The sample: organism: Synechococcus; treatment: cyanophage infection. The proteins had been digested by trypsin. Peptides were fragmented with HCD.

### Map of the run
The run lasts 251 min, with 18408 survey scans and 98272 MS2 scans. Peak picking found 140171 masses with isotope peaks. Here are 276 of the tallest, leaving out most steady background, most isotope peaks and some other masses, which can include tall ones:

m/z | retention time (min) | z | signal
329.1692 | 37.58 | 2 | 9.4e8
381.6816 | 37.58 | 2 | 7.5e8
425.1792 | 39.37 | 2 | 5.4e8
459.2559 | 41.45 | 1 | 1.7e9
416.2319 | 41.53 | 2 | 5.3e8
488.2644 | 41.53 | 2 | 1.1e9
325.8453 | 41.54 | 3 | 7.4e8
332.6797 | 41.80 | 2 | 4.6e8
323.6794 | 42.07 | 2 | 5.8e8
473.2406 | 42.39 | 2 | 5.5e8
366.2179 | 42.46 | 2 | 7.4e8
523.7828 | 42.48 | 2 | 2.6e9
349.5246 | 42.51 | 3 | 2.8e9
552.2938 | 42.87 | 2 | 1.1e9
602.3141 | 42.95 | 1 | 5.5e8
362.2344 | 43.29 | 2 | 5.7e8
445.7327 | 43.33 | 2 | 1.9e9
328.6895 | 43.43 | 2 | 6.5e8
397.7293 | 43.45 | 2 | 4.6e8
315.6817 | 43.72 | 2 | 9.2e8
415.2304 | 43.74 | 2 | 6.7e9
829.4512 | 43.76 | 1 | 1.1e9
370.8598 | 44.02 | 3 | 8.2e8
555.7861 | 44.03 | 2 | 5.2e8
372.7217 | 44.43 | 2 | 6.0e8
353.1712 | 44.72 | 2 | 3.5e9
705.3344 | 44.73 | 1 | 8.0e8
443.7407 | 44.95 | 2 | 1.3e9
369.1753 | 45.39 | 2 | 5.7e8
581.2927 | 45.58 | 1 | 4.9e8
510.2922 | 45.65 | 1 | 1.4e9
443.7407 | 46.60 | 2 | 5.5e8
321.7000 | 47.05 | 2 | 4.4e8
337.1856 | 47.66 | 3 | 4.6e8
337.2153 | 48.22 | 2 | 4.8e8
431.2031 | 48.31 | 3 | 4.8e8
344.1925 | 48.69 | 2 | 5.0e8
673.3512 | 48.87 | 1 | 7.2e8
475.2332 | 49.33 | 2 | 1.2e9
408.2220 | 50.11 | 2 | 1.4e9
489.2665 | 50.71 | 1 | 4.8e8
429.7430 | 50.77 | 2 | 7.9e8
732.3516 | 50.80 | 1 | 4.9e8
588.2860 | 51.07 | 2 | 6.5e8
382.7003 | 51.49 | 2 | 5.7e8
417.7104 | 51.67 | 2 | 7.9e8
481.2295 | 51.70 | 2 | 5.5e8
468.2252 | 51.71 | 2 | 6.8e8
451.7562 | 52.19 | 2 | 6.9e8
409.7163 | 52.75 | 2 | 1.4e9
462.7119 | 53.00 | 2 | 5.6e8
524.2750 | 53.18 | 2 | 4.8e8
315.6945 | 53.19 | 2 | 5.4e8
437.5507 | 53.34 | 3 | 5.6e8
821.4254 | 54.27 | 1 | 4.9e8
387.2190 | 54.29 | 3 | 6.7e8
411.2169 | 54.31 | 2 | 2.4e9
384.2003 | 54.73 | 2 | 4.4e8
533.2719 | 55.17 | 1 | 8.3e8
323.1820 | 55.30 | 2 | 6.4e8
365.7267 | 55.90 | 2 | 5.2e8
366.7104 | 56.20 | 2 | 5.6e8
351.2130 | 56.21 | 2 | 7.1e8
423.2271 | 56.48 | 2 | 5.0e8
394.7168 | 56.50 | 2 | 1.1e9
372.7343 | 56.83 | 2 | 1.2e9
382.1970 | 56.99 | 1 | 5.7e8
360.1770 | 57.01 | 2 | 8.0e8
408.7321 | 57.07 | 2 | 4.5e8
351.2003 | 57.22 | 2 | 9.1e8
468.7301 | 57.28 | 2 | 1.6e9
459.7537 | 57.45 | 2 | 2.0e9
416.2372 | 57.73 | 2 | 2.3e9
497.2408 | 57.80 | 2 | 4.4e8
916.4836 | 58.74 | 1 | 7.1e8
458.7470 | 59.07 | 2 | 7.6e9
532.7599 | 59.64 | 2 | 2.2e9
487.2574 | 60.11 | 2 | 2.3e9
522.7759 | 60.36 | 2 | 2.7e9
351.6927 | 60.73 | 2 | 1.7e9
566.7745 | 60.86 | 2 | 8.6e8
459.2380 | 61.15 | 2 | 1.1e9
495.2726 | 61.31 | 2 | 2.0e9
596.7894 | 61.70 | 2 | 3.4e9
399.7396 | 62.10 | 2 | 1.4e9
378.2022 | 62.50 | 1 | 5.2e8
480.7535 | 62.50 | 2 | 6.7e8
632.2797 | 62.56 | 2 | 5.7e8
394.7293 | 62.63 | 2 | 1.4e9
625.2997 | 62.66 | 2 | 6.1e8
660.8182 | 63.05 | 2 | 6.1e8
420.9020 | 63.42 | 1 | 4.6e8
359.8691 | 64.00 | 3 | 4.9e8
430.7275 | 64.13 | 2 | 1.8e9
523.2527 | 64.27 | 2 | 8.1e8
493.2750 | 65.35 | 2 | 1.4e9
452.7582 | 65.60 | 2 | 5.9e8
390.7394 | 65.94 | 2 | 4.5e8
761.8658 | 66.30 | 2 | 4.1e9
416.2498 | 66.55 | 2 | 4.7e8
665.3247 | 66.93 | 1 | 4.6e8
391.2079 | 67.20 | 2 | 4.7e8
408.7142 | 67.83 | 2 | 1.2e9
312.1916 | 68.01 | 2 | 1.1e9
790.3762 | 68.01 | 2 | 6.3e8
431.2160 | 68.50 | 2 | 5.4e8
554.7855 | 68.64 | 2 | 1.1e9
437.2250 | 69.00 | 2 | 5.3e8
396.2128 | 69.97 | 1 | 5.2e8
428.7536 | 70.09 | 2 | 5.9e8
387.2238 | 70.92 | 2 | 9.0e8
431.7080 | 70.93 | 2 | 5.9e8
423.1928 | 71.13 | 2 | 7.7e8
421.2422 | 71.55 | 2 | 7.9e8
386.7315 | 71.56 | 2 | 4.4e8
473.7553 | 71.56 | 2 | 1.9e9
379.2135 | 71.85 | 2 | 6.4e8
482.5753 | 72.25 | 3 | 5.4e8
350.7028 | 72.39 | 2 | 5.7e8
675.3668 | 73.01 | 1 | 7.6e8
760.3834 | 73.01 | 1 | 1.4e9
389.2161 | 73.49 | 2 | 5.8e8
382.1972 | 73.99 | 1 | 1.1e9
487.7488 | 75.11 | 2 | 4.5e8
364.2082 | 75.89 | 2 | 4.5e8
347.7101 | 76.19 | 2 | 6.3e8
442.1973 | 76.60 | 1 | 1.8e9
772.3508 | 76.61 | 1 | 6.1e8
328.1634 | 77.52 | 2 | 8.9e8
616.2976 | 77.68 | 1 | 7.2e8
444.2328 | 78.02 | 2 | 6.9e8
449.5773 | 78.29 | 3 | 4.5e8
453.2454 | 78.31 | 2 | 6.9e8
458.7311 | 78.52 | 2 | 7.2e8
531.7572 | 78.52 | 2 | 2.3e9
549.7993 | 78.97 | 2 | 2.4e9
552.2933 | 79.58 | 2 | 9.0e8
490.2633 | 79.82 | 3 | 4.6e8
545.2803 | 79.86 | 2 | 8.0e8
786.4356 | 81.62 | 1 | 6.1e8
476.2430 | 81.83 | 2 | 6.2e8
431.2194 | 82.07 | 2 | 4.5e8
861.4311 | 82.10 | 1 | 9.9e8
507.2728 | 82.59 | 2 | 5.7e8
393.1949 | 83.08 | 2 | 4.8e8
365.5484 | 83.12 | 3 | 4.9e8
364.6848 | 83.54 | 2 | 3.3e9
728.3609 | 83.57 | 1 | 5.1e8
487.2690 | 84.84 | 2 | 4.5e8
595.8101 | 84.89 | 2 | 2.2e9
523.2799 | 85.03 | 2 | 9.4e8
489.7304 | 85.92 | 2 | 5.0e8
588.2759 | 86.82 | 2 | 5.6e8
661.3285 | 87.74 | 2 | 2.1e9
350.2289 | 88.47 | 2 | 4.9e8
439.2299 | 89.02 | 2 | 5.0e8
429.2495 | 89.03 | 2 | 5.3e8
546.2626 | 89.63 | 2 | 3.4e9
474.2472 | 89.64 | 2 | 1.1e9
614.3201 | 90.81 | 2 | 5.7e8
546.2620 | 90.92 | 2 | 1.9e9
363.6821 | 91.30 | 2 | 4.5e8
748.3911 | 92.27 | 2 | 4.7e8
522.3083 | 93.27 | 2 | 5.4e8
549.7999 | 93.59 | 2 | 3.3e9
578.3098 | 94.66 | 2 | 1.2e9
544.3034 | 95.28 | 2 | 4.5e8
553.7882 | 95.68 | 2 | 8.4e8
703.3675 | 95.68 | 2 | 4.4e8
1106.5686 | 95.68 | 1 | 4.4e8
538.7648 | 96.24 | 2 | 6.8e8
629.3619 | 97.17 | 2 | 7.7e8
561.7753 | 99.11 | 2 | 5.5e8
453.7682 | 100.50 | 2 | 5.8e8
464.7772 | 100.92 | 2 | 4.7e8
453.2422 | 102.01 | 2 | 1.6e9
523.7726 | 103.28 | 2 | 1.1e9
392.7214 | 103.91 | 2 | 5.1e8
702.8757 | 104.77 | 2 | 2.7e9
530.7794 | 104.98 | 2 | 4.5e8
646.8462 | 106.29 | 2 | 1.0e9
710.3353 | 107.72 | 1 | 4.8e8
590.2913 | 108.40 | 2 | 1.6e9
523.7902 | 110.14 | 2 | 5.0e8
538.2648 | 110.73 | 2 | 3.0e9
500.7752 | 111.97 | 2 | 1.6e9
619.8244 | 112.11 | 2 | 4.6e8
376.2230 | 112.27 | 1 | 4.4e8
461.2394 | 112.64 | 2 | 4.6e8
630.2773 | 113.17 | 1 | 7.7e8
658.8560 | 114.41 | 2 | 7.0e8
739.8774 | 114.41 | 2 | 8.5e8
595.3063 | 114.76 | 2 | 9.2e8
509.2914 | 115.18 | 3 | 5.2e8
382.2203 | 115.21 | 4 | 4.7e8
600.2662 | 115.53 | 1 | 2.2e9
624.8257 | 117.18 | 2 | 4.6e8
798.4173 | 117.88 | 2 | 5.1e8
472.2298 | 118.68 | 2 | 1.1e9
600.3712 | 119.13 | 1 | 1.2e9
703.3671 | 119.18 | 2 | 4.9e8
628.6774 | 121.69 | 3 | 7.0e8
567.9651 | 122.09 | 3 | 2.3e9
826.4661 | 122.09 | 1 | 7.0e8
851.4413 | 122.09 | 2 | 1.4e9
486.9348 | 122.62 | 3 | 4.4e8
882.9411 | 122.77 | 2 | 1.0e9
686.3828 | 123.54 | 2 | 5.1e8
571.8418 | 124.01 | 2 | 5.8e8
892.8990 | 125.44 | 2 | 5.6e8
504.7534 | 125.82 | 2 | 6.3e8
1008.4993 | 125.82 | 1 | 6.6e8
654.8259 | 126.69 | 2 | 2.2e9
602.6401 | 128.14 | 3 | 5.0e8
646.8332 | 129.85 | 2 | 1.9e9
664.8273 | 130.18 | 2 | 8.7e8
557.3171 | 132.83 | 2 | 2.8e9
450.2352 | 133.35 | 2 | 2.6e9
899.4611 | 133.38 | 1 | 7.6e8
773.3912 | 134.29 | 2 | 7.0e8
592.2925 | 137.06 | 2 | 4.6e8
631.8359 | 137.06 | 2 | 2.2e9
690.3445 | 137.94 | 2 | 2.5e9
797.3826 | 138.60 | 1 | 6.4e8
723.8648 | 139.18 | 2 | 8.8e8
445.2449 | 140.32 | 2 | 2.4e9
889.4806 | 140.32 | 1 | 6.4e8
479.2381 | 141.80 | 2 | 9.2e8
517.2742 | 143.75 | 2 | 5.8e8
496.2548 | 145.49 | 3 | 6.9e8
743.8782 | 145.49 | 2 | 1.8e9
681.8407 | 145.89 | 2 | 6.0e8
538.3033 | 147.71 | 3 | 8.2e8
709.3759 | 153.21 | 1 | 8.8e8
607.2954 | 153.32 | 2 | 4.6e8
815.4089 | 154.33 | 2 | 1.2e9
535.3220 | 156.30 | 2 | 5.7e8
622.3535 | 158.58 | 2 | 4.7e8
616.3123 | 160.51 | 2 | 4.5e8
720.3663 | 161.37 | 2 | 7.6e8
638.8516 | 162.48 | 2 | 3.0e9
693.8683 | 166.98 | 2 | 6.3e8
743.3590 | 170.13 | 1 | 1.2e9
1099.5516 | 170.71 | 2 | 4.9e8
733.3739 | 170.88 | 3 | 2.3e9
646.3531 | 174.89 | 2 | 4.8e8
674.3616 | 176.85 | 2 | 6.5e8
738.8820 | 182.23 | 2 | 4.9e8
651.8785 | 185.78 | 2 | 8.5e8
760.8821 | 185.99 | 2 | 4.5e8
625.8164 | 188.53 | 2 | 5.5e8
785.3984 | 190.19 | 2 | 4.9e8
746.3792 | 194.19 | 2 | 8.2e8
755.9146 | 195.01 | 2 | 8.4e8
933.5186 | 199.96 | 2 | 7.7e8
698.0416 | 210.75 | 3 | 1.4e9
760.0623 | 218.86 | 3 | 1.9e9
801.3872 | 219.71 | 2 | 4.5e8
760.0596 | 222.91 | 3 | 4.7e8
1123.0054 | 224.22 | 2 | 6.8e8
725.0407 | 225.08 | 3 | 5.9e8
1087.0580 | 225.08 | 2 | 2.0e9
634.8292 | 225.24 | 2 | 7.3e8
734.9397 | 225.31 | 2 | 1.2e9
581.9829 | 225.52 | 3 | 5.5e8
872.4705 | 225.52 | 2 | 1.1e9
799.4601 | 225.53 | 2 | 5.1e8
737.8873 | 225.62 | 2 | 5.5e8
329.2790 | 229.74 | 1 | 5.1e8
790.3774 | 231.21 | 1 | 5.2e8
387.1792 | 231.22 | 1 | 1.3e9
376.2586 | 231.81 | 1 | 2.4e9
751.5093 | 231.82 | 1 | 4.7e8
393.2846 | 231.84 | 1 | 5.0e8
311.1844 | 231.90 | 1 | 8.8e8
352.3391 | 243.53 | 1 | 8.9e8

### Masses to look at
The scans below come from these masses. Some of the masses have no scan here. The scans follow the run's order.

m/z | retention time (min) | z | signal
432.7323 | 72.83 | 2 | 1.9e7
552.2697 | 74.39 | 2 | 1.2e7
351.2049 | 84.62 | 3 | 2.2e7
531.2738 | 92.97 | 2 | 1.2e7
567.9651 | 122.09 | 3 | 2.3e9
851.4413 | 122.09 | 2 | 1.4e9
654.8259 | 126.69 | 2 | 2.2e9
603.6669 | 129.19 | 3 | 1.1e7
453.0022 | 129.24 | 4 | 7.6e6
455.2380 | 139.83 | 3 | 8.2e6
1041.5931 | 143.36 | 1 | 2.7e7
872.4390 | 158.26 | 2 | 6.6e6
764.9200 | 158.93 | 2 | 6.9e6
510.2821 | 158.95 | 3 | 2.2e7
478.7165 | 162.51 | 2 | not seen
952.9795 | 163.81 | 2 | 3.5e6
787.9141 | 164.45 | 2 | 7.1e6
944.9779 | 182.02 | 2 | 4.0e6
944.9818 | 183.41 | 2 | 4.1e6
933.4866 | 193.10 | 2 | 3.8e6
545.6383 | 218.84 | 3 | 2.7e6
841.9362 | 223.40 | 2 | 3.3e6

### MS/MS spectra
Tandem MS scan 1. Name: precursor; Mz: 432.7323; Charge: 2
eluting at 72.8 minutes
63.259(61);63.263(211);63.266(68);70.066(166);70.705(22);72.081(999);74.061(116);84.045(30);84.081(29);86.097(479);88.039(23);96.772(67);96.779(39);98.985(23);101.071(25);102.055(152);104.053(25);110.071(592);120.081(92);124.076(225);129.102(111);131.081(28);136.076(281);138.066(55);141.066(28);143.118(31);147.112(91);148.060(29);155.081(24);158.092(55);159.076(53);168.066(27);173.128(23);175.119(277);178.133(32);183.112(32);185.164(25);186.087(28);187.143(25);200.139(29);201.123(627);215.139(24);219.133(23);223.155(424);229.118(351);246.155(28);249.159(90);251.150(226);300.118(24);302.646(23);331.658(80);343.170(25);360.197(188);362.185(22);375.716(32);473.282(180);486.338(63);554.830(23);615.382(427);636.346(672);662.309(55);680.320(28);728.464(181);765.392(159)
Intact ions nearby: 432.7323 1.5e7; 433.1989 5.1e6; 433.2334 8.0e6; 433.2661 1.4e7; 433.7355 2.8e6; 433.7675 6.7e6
Peaks accounted for: [(175.119, "y1 +R"), (246.155, "y2 +A"), (360.197, "y3 +N"), (473.282, "y4 +I"), (636.346, "y5 +Y"), (765.392, "y6 +E"), (229.118, "b2 +VE"), (158.092, "y1-NH3"), (343.170, "y3-NH3"), (201.123, "a2"), (186.087, "NA internal"), (72.081, "V immonium"), (84.045, "E-H2O immonium"), (86.097, "L/I immonium"), (102.055, "E immonium"), (136.076, "Y immonium")]
Peptide call: VEYINAR
Match confidence: 99%

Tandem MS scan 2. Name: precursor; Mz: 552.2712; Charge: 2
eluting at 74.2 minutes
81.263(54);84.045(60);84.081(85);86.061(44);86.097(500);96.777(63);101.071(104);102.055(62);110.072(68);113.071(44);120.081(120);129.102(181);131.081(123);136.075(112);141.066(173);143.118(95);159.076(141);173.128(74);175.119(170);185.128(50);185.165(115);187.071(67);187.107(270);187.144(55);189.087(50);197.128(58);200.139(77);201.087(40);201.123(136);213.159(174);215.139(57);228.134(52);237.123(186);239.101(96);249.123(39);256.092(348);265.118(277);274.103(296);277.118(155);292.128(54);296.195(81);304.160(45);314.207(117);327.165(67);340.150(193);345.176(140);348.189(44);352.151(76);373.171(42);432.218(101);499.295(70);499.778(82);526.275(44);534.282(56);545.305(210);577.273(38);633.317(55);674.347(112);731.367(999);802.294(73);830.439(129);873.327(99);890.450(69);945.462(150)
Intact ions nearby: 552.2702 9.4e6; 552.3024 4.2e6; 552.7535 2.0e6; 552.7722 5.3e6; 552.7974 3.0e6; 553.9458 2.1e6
Peaks accounted for: [(175.119, "y1 +R"), (304.160, "y2 +E"), (432.218, "y3 +Q"), (545.305, "y4 +L"), (674.347, "y5 +E"), (731.367, "y6 +G"), (830.439, "y7 +V"), (945.462, "y8 +D"), (159.076, "b2 +GT"), (274.103, "b3 +D"), (373.171, "b4 +V"), (141.066, "b2-H2O"), (256.092, "b3-H2O"), (131.081, "a2"), (345.176, "a4"), (187.071, "GE internal"), (84.045, "E-H2O immonium"), (86.097, "L/I immonium"), (101.071, "Q immonium"), (102.055, "E immonium")]
Peptide call: GTDVGELQER
Match confidence: 99%

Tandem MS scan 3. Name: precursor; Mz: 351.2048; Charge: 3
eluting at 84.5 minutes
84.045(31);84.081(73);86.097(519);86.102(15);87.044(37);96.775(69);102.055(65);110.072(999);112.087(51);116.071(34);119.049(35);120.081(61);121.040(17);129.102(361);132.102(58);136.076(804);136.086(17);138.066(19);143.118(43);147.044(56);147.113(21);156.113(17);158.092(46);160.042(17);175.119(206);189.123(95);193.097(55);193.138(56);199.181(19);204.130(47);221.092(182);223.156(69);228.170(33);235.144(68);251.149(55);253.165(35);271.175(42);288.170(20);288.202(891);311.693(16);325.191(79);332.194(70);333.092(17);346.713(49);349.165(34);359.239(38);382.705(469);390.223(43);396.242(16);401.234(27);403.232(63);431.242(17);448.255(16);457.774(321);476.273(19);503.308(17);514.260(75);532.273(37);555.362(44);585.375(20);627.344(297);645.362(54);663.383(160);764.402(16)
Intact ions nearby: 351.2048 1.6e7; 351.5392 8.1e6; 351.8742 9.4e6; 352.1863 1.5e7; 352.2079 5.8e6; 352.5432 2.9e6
Peaks accounted for: [(175.119, "y1 +R"), (288.202, "y2 +I"), (403.232, "y3 +D"), (532.273, "y4 +E"), (645.362, "y5 +L"), (401.234, "y6++ +R"), (457.774, "y7++ +L"), (251.149, "b2 +HL"), (204.130, "b3++ +R"), (325.191, "b5++ +LE"), (764.402, "b6 +D"), (382.705, "b6++"), (158.092, "y1-NH3"), (271.175, "y2-NH3"), (514.260, "y4-H2O"), (627.344, "y5-H2O"), (390.223, "b3-NH3"), (503.308, "b4-NH3"), (223.156, "a2"), (84.045, "E-H2O immonium"), (86.097, "L/I immonium"), (102.055, "E immonium"), (110.072, "H immonium"), (112.087, "R-NH3 immonium")]
Peptide call: HLRLEDIR
Match confidence: 99%

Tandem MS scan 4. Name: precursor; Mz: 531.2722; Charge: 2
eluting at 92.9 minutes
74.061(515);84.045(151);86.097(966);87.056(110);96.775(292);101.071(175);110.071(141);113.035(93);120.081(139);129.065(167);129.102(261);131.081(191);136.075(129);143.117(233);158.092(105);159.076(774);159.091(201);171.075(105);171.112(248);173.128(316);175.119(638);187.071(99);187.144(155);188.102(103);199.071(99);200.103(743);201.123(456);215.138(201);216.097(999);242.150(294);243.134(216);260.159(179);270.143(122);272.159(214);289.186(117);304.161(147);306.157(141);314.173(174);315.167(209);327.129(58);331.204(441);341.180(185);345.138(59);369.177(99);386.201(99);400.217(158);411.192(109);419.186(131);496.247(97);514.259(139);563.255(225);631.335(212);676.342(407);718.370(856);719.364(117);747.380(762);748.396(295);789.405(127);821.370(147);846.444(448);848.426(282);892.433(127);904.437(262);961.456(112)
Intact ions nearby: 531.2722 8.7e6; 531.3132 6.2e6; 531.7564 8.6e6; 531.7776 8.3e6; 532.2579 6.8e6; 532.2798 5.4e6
Peaks accounted for: [(175.119, "y1 +R"), (306.157, "y2 +M"), (563.255, "y4 +QE"), (676.342, "y5 +L"), (747.380, "y6 +A"), (846.444, "y7 +V"), (216.097, "b2 +TN"), (315.167, "b3 +V"), (386.201, "b4 +A"), (158.092, "y1-NH3"), (199.071, "b2-NH3"), (369.177, "b4-NH3"), (74.061, "a1"), (188.102, "a2"), (84.045, "E-H2O immonium"), (86.097, "L/I immonium"), (87.056, "N immonium"), (101.071, "Q immonium")]
Peptide call: TNVALQEMR
Match confidence: 99%

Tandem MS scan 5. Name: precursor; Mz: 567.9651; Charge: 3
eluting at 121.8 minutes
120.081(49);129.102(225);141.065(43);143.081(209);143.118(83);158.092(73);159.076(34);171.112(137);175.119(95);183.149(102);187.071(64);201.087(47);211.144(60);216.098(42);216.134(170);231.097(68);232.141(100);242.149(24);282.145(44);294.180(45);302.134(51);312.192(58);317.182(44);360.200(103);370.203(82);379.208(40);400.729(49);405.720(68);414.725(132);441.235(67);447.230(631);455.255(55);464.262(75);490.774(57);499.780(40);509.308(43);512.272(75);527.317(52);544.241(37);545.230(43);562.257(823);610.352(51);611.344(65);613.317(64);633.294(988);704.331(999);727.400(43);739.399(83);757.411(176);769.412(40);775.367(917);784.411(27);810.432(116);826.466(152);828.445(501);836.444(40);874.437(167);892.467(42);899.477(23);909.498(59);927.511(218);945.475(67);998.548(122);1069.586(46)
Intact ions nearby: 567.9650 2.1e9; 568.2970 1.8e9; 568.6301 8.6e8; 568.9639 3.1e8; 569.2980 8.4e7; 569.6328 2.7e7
Peaks accounted for: [(175.119, "y1 +R"), (232.141, "y2 +G"), (360.200, "y3 +Q"), (447.230, "y4 +S"), (562.257, "y5 +D"), (633.294, "y6 +A"), (704.331, "y7 +A"), (775.367, "y8 +A"), (874.437, "y9 +V"), (945.475, "y10 +A"), (216.134, "b2 +SK"), (317.182, "b3 +T"), (527.317, "b5 +PL"), (757.411, "b7 +TE"), (379.208, "b7++"), (828.445, "b8 +A"), (414.725, "b8++"), (927.511, "b9 +V"), (464.262, "b9++"), (998.548, "b10 +A"), (499.780, "b10++"), (1069.586, "b11 +A"), (158.092, "y1-NH3"), (544.241, "y5-H2O"), (545.230, "y5-NH3"), (509.308, "b5-H2O"), (610.352, "b6-H2O"), (611.344, "b6-NH3"), (739.399, "b7-H2O"), (370.203, "b7-H2O++"), (810.432, "b8-H2O"), (405.720, "b8-H2O++"), (909.498, "b9-H2O"), (455.255, "b9-H2O++"), (490.774, "b10-H2O++"), (143.081, "AA internal"), (143.118, "AV-CO internal"), (159.076, "AD-CO internal"), (171.112, "AV internal"), (183.149, "PL-CO internal"), (187.071, "AD internal"), (201.087, "EA internal"), (211.144, "PL internal"), (216.098, "SQ internal"), (231.097, "TE internal"), (242.149, "AVA internal"), (294.180, "TPL-H2O internal"), (302.134, "TEA internal"), (312.192, "TPL internal"), (441.235, "PLTE internal"), (512.272, "PLTEA internal")]
Peptide call: SKTPLTEAVAAADSQGR
Match confidence: 99%

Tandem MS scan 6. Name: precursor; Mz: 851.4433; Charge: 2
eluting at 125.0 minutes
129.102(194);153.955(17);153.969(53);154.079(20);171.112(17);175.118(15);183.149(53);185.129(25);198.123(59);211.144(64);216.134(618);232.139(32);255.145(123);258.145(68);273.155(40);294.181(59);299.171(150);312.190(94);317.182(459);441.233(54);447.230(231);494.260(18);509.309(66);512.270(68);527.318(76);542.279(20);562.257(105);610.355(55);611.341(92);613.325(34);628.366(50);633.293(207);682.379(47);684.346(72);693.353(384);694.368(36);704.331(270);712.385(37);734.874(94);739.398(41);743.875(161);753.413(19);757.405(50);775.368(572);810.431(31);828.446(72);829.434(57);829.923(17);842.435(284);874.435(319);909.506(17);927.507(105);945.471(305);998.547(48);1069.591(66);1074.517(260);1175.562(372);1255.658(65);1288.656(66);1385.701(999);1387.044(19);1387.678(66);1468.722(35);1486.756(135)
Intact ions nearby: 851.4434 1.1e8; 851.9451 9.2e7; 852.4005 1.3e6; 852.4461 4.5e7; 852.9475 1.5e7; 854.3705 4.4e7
Same neutral mass as scan 5, at another charge, but 3 min later. The peaks in common include that scan's y2, y4, y5, y6, y7, y8, y9 and y10.
Peaks accounted for: [(175.118, "y1 +R"), (232.139, "y2 +G"), (447.230, "y4 +SQ"), (562.257, "y5 +D"), (633.293, "y6 +A"), (704.331, "y7 +A"), (775.368, "y8 +A"), (874.435, "y9 +V"), (945.471, "y10 +A"), (1074.517, "y11 +E"), (1175.562, "y12 +T"), (1288.656, "y13 +L"), (1385.701, "y14 +P"), (693.353, "y14++"), (1486.756, "y15 +T"), (743.875, "y15++"), (216.134, "b2 +SK"), (317.182, "b3 +T"), (527.318, "b5 +PL"), (628.366, "b6 +T"), (757.405, "b7 +E"), (828.446, "b8 +A"), (927.507, "b9 +V"), (998.547, "b10 +A"), (1069.591, "b11 +A"), (1255.658, "b13 +AD"), (684.346, "y14-H2O++"), (734.874, "y15-H2O++"), (198.123, "b2-H2O"), (299.171, "b3-H2O"), (509.309, "b5-H2O"), (610.355, "b6-H2O"), (611.341, "b6-NH3"), (739.398, "b7-H2O"), (810.431, "b8-H2O"), (909.506, "b9-H2O"), (842.435, "precursor-H2O++"), (171.112, "AV internal"), (183.149, "PL-CO internal"), (211.144, "PL internal"), (294.181, "TPL-H2O internal"), (312.190, "TPL internal"), (441.233, "PLTE internal"), (512.270, "PLTEA internal")]
Peptide call: SKTPLTEAVAAADSQGR
Match confidence: 99%

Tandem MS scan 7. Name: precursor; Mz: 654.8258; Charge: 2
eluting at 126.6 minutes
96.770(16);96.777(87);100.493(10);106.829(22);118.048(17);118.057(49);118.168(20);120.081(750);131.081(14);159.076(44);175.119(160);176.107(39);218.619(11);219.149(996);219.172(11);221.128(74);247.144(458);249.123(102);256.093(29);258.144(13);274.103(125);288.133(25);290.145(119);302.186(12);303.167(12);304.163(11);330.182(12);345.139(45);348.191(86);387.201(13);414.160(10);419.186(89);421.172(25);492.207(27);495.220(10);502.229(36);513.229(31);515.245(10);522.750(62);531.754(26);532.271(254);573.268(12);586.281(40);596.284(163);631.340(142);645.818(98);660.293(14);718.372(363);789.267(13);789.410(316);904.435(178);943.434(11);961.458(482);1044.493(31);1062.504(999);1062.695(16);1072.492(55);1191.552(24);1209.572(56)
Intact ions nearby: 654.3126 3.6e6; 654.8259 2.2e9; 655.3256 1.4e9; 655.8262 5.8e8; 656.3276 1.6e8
Peaks accounted for: [(175.119, "y1 +R"), (290.145, "y2 +D"), (631.340, "y5 +ILD"), (718.372, "y6 +S"), (789.410, "y7 +A"), (904.435, "y8 +D"), (961.458, "y9 +G"), (1062.504, "y10 +T"), (531.754, "y10++"), (1209.572, "y11 +F"), (247.144, "b2 +VF"), (348.191, "b3 +T"), (1044.493, "y10-H2O"), (522.750, "y10-H2O++"), (1191.552, "y11-H2O"), (596.284, "y11-H2O++"), (330.182, "b3-H2O"), (387.201, "b4-H2O"), (502.229, "b5-H2O"), (573.268, "b6-H2O"), (660.293, "b7-H2O"), (219.149, "a2"), (645.818, "precursor-H2O++"), (131.081, "TG-CO internal"), (159.076, "TG internal"), (221.128, "FT-CO internal"), (249.123, "FT internal"), (256.093, "TGD-H2O internal"), (274.103, "TGD internal"), (345.139, "TGDA internal"), (421.172, "FTGD internal"), (120.081, "F immonium")]
Peptide call: VFTGDASILDDR
Match confidence: 99%

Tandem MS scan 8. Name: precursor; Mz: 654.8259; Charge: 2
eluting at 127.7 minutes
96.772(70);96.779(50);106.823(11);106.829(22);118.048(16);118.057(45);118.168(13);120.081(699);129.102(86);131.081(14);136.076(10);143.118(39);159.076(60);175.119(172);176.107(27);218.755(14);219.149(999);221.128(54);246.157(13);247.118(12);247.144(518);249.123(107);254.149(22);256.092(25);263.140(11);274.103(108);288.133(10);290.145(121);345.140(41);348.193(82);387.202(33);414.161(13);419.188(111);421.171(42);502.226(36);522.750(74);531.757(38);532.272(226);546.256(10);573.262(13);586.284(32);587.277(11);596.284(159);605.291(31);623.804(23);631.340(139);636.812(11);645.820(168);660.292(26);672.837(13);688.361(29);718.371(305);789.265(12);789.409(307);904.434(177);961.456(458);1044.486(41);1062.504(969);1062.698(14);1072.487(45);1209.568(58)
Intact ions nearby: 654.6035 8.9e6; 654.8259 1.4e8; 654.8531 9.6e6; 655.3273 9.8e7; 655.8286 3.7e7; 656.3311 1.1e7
Same precursor as scan 7. Recurring here: scan 7's y5, y6, y7, y8, y9, y10, y10++ and y11.
Peaks accounted for: [(175.119, "y1 +R"), (290.145, "y2 +D"), (631.340, "y5 +ILD"), (718.371, "y6 +S"), (789.409, "y7 +A"), (904.434, "y8 +D"), (961.456, "y9 +G"), (1062.504, "y10 +T"), (531.757, "y10++"), (1209.568, "y11 +F"), (605.291, "y11++"), (247.144, "b2 +VF"), (348.193, "b3 +T"), (1044.486, "y10-H2O"), (522.750, "y10-H2O++"), (596.284, "y11-H2O++"), (387.202, "b4-H2O"), (502.226, "b5-H2O"), (573.262, "b6-H2O"), (660.292, "b7-H2O"), (219.149, "a2"), (645.820, "precursor-H2O++"), (131.081, "TG-CO internal"), (159.076, "TG internal"), (221.128, "FT-CO internal"), (249.123, "FT internal"), (256.092, "TGD-H2O internal"), (274.103, "TGD internal"), (345.140, "TGDA internal"), (421.171, "FTGD internal"), (120.081, "F immonium")]
Peptide call: VFTGDASILDDR
Match confidence: 99%

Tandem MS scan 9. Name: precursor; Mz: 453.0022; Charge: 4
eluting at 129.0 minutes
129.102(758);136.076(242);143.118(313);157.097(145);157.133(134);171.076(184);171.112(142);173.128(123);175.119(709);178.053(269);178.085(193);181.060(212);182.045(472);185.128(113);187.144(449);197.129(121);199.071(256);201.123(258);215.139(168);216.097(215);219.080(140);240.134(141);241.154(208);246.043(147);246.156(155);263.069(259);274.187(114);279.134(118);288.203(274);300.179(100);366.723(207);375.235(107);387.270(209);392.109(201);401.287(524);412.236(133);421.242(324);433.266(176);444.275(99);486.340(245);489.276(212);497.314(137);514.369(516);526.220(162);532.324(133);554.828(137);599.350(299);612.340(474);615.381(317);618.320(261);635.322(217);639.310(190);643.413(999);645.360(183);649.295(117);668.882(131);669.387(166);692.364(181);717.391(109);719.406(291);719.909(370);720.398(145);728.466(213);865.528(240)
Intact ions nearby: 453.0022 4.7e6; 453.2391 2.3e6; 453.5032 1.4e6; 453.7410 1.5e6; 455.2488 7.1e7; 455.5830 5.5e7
Peaks accounted for: [(175.119, "y1 +R"), (274.187, "y2 +V"), (387.270, "y3 +I"), (486.340, "y4 +V"), (615.381, "y5 +E"), (728.466, "y6 +L"), (865.528, "y7 +H"), (433.266, "y7++"), (497.314, "y8++ +K"), (554.828, "y9++ +D"), (612.340, "y10++ +D"), (668.882, "y11++ +I"), (719.406, "y12++ +T"), (216.097, "b2 +SQ"), (199.071, "b2-NH3"), (669.387, "y11++ 13C"), (719.909, "y12++ 13C")]
Peptide call: SQGVTIDDKHLEVIVR
Match confidence: 99%

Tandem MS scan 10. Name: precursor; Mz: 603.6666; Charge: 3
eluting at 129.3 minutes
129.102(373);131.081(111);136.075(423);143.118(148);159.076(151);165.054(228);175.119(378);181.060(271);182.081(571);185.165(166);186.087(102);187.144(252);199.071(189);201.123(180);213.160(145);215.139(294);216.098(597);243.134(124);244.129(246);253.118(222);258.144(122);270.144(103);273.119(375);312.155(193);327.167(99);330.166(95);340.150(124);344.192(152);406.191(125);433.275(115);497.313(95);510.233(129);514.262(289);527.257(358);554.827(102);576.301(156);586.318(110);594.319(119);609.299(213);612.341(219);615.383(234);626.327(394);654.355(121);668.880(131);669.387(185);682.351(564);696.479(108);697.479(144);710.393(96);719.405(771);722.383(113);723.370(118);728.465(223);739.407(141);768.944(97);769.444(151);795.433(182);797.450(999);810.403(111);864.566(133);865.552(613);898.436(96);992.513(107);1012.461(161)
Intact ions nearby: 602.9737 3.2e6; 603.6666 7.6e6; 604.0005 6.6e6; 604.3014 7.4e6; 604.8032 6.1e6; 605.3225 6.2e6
The same neutral mass as scan 9, at another charge and at about the same time. Shared peaks include that scan's y1, y5, y6, y8++, y9++, y10++, y11++ and y12++.
Peaks accounted for: [(175.119, "y1 +R"), (615.383, "y5"), (728.465, "y6 +L"), (497.313, "y8++ +KH"), (554.827, "y9++ +D"), (612.341, "y10++ +D"), (668.880, "y11++ +I"), (719.405, "y12++ +T"), (768.944, "y13++ +V"), (797.450, "y14++ +G"), (216.098, "b2 +SQ"), (273.119, "b3 +G"), (586.318, "b6 +VTI"), (199.071, "b2-NH3"), (258.144, "GVT internal"), (312.155, "TID-H2O internal"), (330.166, "TID internal"), (669.387, "y11++ 13C"), (769.444, "y13++ 13C")]
Peptide call: SQGVTIDDKHLEVIVR
Match confidence: 99%

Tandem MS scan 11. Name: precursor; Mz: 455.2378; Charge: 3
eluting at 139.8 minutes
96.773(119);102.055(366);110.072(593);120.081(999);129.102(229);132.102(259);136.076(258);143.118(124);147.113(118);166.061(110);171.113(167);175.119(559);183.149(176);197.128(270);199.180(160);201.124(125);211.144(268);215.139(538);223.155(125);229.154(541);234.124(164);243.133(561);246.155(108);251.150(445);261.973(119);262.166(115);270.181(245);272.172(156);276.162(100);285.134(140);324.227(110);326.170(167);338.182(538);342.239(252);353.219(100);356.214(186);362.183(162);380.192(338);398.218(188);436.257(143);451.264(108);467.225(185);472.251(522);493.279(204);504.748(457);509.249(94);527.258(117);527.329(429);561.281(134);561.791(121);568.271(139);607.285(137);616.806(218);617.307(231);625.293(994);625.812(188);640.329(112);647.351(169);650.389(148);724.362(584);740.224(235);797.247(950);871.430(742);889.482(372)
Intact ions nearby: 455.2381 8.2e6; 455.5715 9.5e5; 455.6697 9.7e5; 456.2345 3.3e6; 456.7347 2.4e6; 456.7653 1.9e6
Peaks accounted for: [(175.119, "y1 +R"), (338.182, "y2 +Y"), (467.225, "y3 +E"), (724.362, "y6 +IGS"), (871.430, "y7 +F"), (504.748, "y8++ +H"), (625.812, "y10++ +EL"), (243.133, "b2 +LE"), (356.214, "b3 +L"), (493.279, "b4 +H"), (616.806, "y10-H2O++"), (215.139, "a2"), (362.183, "ELH-H2O internal"), (380.192, "ELH internal"), (398.218, "LHF internal"), (527.258, "ELHF internal"), (102.055, "E immonium"), (110.072, "H immonium"), (120.081, "F immonium"), (136.076, "Y immonium"), (617.307, "y10-H2O++ 13C")]
Peptide call: LELHFIGSEYR
Match confidence: 99%

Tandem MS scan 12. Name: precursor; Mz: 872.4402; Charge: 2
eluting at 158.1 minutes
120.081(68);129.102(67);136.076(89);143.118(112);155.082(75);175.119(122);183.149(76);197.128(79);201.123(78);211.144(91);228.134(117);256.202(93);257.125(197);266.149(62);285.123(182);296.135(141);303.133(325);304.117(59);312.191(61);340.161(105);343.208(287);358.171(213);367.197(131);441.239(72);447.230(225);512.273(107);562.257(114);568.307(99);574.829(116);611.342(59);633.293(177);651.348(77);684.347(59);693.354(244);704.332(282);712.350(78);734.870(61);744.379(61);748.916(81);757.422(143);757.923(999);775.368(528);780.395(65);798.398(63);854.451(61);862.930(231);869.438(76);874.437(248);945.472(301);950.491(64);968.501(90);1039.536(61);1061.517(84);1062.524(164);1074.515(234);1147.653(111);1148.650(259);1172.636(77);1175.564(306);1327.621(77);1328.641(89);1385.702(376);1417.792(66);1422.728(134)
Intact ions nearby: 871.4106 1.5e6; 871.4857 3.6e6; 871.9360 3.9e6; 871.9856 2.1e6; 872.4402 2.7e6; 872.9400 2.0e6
Compared with scan 5, the neutral mass is about 41.99 Da heavier. Shared peaks include scan 5's y1, y4, y5, y6, y7, y8, y9 and y10.
Peaks accounted for: [(175.119, "y1 +R"), (447.230, "y4 +SQG"), (562.257, "y5 +D"), (633.293, "y6 +A"), (704.332, "y7 +A"), (775.368, "y8 +A"), (874.437, "y9 +V"), (945.472, "y10 +A"), (1074.515, "y11 +E"), (1175.564, "y12 +T"), (1385.702, "y14 +PL"), (693.354, "y14++"), (734.870, "y15-H2O++"), (512.273, "b10-NH3++"), (312.191, "TPL internal"), (611.342, "PLTEAV internal")]
Peptide call: [Acetyl]-SKTPLTEAVAAADSQGR
Match confidence: 75%
Close rivals: SK[Acetyl]TPLTEAVAAADSQGR, probability 15%

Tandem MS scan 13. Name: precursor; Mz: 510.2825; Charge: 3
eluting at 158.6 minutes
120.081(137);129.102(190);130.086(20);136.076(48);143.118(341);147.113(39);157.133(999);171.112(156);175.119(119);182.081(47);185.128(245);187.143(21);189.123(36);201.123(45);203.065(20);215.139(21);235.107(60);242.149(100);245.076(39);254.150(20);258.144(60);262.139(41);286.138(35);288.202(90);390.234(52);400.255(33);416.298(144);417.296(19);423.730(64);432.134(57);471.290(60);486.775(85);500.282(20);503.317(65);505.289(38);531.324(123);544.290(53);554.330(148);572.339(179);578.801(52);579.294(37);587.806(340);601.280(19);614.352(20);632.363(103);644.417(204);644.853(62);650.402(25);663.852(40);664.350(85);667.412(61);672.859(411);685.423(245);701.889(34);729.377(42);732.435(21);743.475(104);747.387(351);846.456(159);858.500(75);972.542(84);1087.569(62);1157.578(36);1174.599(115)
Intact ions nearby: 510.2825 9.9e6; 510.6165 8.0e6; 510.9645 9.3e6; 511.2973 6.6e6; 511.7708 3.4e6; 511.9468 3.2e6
Peaks accounted for: [(175.119, "y1 +R"), (288.202, "y2 +L"), (416.298, "y3 +K"), (531.324, "y4 +D"), (743.475, "y6 +VL"), (858.500, "y7 +D"), (972.542, "y8 +N"), (486.775, "y8++"), (1087.569, "y9 +D"), (544.290, "y9++"), (1174.599, "y10 +S"), (587.806, "y10++"), (672.859, "y12++ +GL"), (185.128, "b2 +AI"), (242.149, "b3 +G"), (1157.578, "y10-NH3"), (578.801, "y10-H2O++"), (579.294, "y10-NH3++"), (663.852, "y12-H2O++"), (664.350, "y12-NH3++"), (157.133, "a2"), (143.118, "IG-CO internal"), (171.112, "IG internal"), (201.123, "LS internal"), (203.065, "SD internal"), (258.144, "GLS internal"), (432.134, "SDND internal")]
Peptide call: AIGLSDNDVLDKLR
Match confidence: 99%

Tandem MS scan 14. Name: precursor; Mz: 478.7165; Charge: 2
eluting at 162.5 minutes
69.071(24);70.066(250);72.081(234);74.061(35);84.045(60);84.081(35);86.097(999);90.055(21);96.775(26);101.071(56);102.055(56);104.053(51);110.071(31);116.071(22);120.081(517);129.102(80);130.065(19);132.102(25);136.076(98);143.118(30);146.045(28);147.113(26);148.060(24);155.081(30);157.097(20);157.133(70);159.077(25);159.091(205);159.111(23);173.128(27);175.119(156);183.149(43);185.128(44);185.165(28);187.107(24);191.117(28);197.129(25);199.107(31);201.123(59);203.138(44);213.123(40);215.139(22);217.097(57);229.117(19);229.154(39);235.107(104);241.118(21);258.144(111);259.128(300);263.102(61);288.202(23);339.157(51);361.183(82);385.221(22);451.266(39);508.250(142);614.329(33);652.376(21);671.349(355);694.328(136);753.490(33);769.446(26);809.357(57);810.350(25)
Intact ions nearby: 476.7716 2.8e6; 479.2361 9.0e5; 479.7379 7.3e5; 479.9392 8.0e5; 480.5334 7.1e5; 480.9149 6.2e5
Peaks accounted for: [(175.119, "y1 +R"), (361.183, "y3 +AD"), (508.250, "y4 +F"), (694.328, "y5 +W"), (809.357, "y6 +D"), (263.102, "b2 +FD"), (339.157, "y5-NH3++"), (235.107, "a2"), (120.081, "F immonium"), (159.091, "W immonium")]
Peptide call: FDWFADR
Match confidence: 98%

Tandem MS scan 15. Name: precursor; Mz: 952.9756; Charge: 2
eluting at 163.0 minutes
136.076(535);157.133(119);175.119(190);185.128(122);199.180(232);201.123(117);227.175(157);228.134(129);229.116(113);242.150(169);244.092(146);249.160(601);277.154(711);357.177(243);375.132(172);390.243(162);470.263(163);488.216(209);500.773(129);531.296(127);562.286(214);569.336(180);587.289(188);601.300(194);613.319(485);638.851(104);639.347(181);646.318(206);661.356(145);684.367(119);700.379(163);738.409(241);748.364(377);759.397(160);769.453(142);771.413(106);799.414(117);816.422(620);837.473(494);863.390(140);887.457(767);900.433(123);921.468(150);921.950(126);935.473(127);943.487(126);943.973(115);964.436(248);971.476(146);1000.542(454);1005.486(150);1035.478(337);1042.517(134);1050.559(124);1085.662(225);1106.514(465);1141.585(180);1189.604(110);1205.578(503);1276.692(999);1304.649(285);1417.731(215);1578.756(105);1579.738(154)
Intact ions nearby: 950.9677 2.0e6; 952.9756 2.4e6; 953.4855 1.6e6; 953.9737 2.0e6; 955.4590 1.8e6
Peaks accounted for: [(748.364, "y7"), (863.390, "y8 +D"), (964.436, "y9 +T"), (1035.478, "y10 +A"), (1106.514, "y11 +A"), (1205.578, "y12 +V"), (1304.649, "y13 +V"), (1417.731, "y14 +L"), (887.457, "y18++"), (375.132, "b4"), (488.216, "b5 +I"), (601.300, "b6 +L"), (684.367, "y7-CH4SO"), (971.476, "y10-CH4SO"), (1042.517, "y11-CH4SO"), (1141.585, "y12-CH4SO"), (943.973, "precursor-H2O++"), (242.150, "GAI internal"), (244.092, "DGA internal"), (357.177, "DGAI internal")]
Peptide call: MDGAILVVAATDGAM[Oxidation]PQTK
Match confidence: 98%

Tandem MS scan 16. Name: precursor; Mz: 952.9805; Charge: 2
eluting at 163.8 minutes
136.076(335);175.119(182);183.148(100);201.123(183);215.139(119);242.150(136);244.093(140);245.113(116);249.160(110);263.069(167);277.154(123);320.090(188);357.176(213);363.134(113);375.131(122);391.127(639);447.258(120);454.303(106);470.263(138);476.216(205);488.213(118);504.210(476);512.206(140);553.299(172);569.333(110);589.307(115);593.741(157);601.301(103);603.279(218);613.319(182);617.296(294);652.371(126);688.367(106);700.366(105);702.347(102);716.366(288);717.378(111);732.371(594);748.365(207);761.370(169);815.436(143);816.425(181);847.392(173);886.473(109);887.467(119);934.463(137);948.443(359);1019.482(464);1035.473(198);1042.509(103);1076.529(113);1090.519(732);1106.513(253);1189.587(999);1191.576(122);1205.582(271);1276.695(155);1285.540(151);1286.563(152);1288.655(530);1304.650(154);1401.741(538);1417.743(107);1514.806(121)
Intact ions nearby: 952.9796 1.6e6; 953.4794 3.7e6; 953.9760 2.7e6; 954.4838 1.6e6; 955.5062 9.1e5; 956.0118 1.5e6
Peaks accounted for: [(732.371, "y7"), (847.392, "y8 +D"), (948.443, "y9 +T"), (1019.482, "y10 +A"), (1090.519, "y11 +A"), (1189.587, "y12 +V"), (1288.655, "y13 +V"), (1401.741, "y14 +L"), (263.069, "b2 +M[Oxidation]D"), (320.090, "b3 +G"), (391.127, "b4 +A"), (504.210, "b5 +I"), (617.296, "b6 +L"), (716.366, "b7 +V"), (815.436, "b8 +V"), (886.473, "b9 +A"), (553.299, "b6-CH4SO"), (363.134, "a4"), (476.216, "a5"), (688.367, "a7"), (242.150, "GAI internal"), (244.093, "DGA internal"), (357.176, "DGAI internal"), (375.131, "DGAM internal")]
Peptide call: M[Oxidation]DGAILVVAATDGAMPQTK
Match confidence: 99%

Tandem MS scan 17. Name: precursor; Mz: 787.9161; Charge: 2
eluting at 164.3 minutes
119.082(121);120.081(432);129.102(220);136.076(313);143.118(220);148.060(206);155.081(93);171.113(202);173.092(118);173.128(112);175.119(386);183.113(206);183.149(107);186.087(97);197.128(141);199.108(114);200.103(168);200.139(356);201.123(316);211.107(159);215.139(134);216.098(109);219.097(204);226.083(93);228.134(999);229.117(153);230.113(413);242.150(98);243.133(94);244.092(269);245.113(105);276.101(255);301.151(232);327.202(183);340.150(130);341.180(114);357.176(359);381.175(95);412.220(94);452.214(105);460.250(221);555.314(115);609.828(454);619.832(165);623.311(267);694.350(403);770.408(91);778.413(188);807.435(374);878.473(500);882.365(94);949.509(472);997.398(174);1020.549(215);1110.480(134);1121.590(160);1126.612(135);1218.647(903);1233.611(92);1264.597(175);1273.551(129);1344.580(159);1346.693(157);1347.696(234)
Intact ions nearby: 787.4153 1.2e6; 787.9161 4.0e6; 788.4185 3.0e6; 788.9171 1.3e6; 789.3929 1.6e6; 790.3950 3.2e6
Peaks accounted for: [(175.119, "y1 +R"), (460.250, "y4 +GLD"), (623.311, "y5 +Y"), (694.350, "y6 +A"), (807.435, "y7 +L"), (878.473, "y8 +A"), (949.509, "y9 +A"), (1020.549, "y10 +A"), (1121.590, "y11 +T"), (1218.647, "y12 +P"), (609.828, "y12++"), (1347.696, "y13 +E"), (228.134, "b2 +IN"), (357.176, "b3 +E"), (211.107, "b2-NH3"), (340.150, "b3-NH3"), (200.139, "a2"), (143.118, "GL-CO internal"), (155.081, "TA-H2O internal"), (171.113, "GL internal"), (173.092, "TA internal"), (199.108, "PT internal"), (201.123, "LD-CO internal"), (216.098, "NE-CO internal"), (226.083, "NE-H2O internal"), (229.117, "LD internal"), (244.092, "NE internal"), (327.202, "AAAL internal"), (341.180, "PTAA internal"), (412.220, "PTAAA internal"), (136.076, "Y immonium")]
Peptide call: INEPTAAALAYGLDR
Match confidence: 99%

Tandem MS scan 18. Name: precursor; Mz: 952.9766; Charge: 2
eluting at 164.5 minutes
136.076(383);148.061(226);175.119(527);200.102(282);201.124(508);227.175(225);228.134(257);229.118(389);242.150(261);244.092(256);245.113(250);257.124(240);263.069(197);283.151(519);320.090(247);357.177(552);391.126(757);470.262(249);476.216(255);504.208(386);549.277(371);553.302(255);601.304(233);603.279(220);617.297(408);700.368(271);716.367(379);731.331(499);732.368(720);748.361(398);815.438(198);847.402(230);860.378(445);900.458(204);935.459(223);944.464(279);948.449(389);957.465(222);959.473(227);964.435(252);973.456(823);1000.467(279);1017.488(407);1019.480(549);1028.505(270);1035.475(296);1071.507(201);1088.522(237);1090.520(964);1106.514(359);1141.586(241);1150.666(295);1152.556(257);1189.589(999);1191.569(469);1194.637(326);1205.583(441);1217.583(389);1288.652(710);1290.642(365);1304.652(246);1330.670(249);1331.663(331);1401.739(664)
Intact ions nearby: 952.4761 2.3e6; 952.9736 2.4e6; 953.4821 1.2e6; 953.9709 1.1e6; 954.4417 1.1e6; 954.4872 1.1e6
The same precursor as scan 16. Recurring here: scan 16's y7, y8, y9, y10, y11, y12, y13 and y14.
Peaks accounted for: [(732.368, "y7"), (847.402, "y8 +D"), (948.449, "y9 +T"), (1019.480, "y10 +A"), (1090.520, "y11 +A"), (1189.589, "y12 +V"), (1288.652, "y13 +V"), (1401.739, "y14 +L"), (263.069, "b2 +M[Oxidation]D"), (320.090, "b3 +G"), (391.126, "b4 +A"), (504.208, "b5 +I"), (617.297, "b6 +L"), (716.367, "b7 +V"), (815.438, "b8 +V"), (476.216, "a5"), (944.464, "precursor-NH3++"), (242.150, "GAI internal"), (244.092, "DGA internal"), (357.177, "DGAI internal")]
Peptide call: M[Oxidation]DGAILVVAATDGAMPQTK
Match confidence: 99%

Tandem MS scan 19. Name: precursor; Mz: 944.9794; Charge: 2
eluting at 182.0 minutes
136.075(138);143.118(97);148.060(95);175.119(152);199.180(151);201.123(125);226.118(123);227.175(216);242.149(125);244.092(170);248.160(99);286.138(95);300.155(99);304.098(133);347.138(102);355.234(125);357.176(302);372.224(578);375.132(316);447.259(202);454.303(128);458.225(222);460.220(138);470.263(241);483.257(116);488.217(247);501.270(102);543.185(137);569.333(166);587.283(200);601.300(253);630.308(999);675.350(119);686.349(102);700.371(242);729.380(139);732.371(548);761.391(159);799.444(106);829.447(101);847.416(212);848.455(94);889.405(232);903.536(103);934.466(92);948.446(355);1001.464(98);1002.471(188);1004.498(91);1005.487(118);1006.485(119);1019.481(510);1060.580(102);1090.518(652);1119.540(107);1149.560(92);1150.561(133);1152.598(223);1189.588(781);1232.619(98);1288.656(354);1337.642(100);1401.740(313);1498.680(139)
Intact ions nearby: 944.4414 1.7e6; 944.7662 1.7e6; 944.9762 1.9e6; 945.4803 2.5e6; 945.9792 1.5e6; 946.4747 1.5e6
Relative to scan 15, the neutral mass is about 15.99 Da lighter. Recurring here: scan 15's b4, b5 and b6. Shifted by that mass: that scan's y7 to 732.371, y9 to 948.446, y10 to 1019.481, y11 to 1090.518, y12 to 1189.588.
Peaks accounted for: [(248.160, "y2 +TK"), (675.350, "y6"), (732.371, "y7 +G"), (948.446, "y9 +TD"), (1019.481, "y10 +A"), (1090.518, "y11 +A"), (1189.588, "y12 +V"), (1288.656, "y13 +V"), (1401.740, "y14 +L"), (304.098, "b3 +MDG"), (375.132, "b4 +A"), (488.217, "b5 +I"), (601.300, "b6 +L"), (700.371, "b7 +V"), (799.444, "b8 +V"), (587.283, "y5-NH3"), (1001.464, "y10-H2O"), (347.138, "a4"), (460.220, "a5"), (199.180, "IL-CO internal"), (226.118, "PQ internal"), (227.175, "IL internal"), (242.149, "GAI internal"), (244.092, "DGA internal"), (355.234, "GAIL internal"), (357.176, "DGAI internal")]
Peptide call: MDGAILVVAATDGAMPQTK
Match confidence: 99%

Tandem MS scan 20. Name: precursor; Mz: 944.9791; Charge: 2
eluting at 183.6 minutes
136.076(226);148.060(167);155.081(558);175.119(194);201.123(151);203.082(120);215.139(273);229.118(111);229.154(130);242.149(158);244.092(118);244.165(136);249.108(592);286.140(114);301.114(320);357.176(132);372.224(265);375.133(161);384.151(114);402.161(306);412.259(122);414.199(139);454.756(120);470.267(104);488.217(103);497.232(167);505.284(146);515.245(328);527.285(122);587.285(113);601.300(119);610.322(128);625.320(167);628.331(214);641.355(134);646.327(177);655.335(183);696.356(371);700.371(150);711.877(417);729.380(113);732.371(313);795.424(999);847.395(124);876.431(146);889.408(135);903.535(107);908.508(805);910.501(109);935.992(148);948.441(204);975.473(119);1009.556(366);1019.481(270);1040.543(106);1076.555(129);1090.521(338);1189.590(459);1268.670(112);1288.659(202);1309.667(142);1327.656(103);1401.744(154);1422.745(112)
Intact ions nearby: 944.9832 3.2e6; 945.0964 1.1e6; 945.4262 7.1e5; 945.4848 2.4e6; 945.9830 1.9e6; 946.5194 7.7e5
The same precursor as scan 19, but 2 min later. Recurring here: scan 19's b7, y7, y9, y10, y11, y12, y13 and y14.
Peaks accounted for: [(732.371, "y7"), (847.395, "y8 +D"), (948.441, "y9 +T"), (1019.481, "y10 +A"), (1090.521, "y11 +A"), (1189.590, "y12 +V"), (1288.659, "y13 +V"), (1401.744, "y14 +L"), (375.133, "b4"), (488.217, "b5 +I"), (601.300, "b6 +L"), (700.371, "b7 +V"), (587.285, "y5-NH3"), (242.149, "GAI internal"), (244.092, "DGA internal"), (357.176, "DGAI internal")]
Peptide call: MDGAILVVAATDGAMPQTK
Match confidence: 99%

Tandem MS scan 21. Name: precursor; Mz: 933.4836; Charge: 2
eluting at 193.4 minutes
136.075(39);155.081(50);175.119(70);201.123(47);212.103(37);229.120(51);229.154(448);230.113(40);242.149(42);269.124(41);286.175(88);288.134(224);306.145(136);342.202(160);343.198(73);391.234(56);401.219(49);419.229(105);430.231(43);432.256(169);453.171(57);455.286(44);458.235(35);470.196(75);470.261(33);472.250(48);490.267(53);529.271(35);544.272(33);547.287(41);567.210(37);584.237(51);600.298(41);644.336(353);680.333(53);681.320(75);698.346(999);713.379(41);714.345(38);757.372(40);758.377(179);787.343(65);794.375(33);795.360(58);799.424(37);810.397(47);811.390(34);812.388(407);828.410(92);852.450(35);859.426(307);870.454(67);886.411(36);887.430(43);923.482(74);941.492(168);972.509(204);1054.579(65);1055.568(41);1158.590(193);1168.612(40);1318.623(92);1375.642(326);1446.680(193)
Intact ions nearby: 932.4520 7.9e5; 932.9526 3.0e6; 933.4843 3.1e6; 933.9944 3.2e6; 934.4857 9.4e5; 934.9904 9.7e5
Peaks accounted for: [(229.154, "y2 +PL"), (286.175, "y3 +G"), (343.198, "y4 +G"), (430.231, "y5 +S"), (544.272, "y6 +N"), (698.346, "y8 +PG"), (812.388, "y9 +N"), (229.120, "b2 +LD"), (342.202, "b3 +L"), (455.286, "b4 +I"), (799.424, "b7 +QTD"), (870.454, "b8 +A"), (941.492, "b9 +A"), (1054.579, "b10 +I"), (1168.612, "b11 +N"), (680.333, "y8-H2O"), (681.320, "y8-NH3"), (794.375, "y9-H2O"), (795.360, "y9-NH3"), (852.450, "b8-H2O"), (923.482, "b9-H2O"), (201.123, "a2"), (155.081, "PG internal"), (212.103, "NP internal"), (230.113, "QT internal"), (242.149, "IQ internal"), (269.124, "NPG internal"), (470.196, "PGNSGG internal"), (470.261, "DLIQ internal")]
Peptide call: LDLIQTDAAINPGNSGGPL
Match confidence: 99%

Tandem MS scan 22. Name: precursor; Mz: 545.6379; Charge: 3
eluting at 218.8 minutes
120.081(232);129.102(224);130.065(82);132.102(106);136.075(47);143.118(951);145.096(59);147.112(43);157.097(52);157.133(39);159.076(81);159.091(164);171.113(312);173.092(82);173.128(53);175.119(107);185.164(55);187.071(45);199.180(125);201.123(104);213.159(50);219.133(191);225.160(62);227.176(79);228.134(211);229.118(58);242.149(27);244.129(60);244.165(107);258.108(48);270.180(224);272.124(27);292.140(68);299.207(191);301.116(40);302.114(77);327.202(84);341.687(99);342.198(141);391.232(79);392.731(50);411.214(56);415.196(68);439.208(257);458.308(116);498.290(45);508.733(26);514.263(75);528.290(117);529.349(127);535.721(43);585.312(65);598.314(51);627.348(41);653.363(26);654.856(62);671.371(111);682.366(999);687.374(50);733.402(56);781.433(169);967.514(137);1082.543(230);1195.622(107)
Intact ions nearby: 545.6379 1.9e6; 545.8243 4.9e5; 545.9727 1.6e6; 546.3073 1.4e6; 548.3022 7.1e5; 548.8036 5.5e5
Peaks accounted for: [(147.112, "y1 +K"), (244.165, "y2 +P"), (391.232, "y3 +F"), (528.290, "y4 +H"), (585.312, "y5 +G"), (682.366, "y6 +P"), (341.687, "y6++"), (781.433, "y7 +V"), (967.514, "y8 +W"), (1082.543, "y9 +D"), (1195.622, "y10 +I"), (598.314, "y10++"), (654.856, "y11++ +I"), (171.113, "b2 +GI"), (228.134, "b3 +G"), (327.202, "b4 +V"), (129.102, "y1-H2O"), (687.374, "b13-H2O++"), (143.118, "a2"), (299.207, "a4"), (157.097, "GV internal"), (185.164, "VI-CO internal"), (199.180, "II-CO internal"), (201.123, "ID-CO internal"), (213.159, "VI internal"), (227.176, "II internal"), (229.118, "ID internal"), (270.180, "IGV internal"), (292.140, "PGH internal"), (302.114, "DW internal"), (415.196, "IDW internal"), (439.208, "PGHF internal"), (514.263, "IDWV internal"), (120.081, "F immonium"), (159.091, "W immonium")]
Peptide call: GIGVIIDWVPGHFPK
Match confidence: 50%
Close rivals: GIGVILDWVPGHFPK, probability 50%

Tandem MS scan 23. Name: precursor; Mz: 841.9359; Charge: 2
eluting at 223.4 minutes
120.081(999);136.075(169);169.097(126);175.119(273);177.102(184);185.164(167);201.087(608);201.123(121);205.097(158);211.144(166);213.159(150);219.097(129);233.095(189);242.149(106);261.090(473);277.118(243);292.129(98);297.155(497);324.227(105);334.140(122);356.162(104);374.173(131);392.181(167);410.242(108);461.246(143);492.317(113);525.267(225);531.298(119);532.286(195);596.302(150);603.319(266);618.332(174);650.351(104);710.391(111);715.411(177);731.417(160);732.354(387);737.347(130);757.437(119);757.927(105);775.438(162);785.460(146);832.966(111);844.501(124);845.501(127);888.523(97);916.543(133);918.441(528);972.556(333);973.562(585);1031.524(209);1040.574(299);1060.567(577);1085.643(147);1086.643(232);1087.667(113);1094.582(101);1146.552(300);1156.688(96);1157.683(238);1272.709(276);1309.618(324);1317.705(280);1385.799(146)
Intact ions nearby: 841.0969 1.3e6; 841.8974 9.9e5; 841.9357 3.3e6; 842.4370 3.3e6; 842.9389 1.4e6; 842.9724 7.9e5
Peaks accounted for: [(219.097, "y2 +EA"), (211.144, "b2 +IP"), (324.227, "b3 +I"), (492.317, "b5 +PA"), (775.438, "b8 +PAD"), (888.523, "b9 +L"), (1060.567, "b11 +GD"), (1317.705, "b14 +LSG"), (201.087, "y2-H2O"), (292.129, "SGF internal"), (334.140, "GFE internal"), (120.081, "F immonium")]
Peptide call: IPIPAPADLGDLSGFEA
Match confidence: 99%

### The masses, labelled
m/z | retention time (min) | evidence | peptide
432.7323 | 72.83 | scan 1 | VEYINAR
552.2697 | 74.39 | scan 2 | GTDVGELQER
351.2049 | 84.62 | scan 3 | HLRLEDIR
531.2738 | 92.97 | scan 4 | TNVALQEMR
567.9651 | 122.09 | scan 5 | SKTPLTEAVAAADSQGR
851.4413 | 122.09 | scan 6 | SKTPLTEAVAAADSQGR
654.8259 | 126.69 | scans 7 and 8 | VFTGDASILDDR
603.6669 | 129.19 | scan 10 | SQGVTIDDKHLEVIVR
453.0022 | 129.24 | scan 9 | SQGVTIDDKHLEVIVR
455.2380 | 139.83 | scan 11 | LELHFIGSEYR
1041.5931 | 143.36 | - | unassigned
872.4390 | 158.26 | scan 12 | [Acetyl]-SKTPLTEAVAAADSQGR (site uncertain)
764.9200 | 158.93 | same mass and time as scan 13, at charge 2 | AIGLSDNDVLDKLR
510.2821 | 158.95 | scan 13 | AIGLSDNDVLDKLR
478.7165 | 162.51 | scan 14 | FDWFADR
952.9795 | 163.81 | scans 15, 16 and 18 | M[Oxidation]DGAILVVAATDGAMPQTK
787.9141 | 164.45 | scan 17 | INEPTAAALAYGLDR
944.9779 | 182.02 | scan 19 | MDGAILVVAATDGAMPQTK
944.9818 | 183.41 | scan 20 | MDGAILVVAATDGAMPQTK
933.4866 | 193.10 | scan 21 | LDLIQTDAAINPGNSGGPL
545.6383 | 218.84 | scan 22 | GIGVIIDWVPGHFPK (I or L uncertain)
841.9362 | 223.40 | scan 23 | IPIPAPADLGDLSGFEA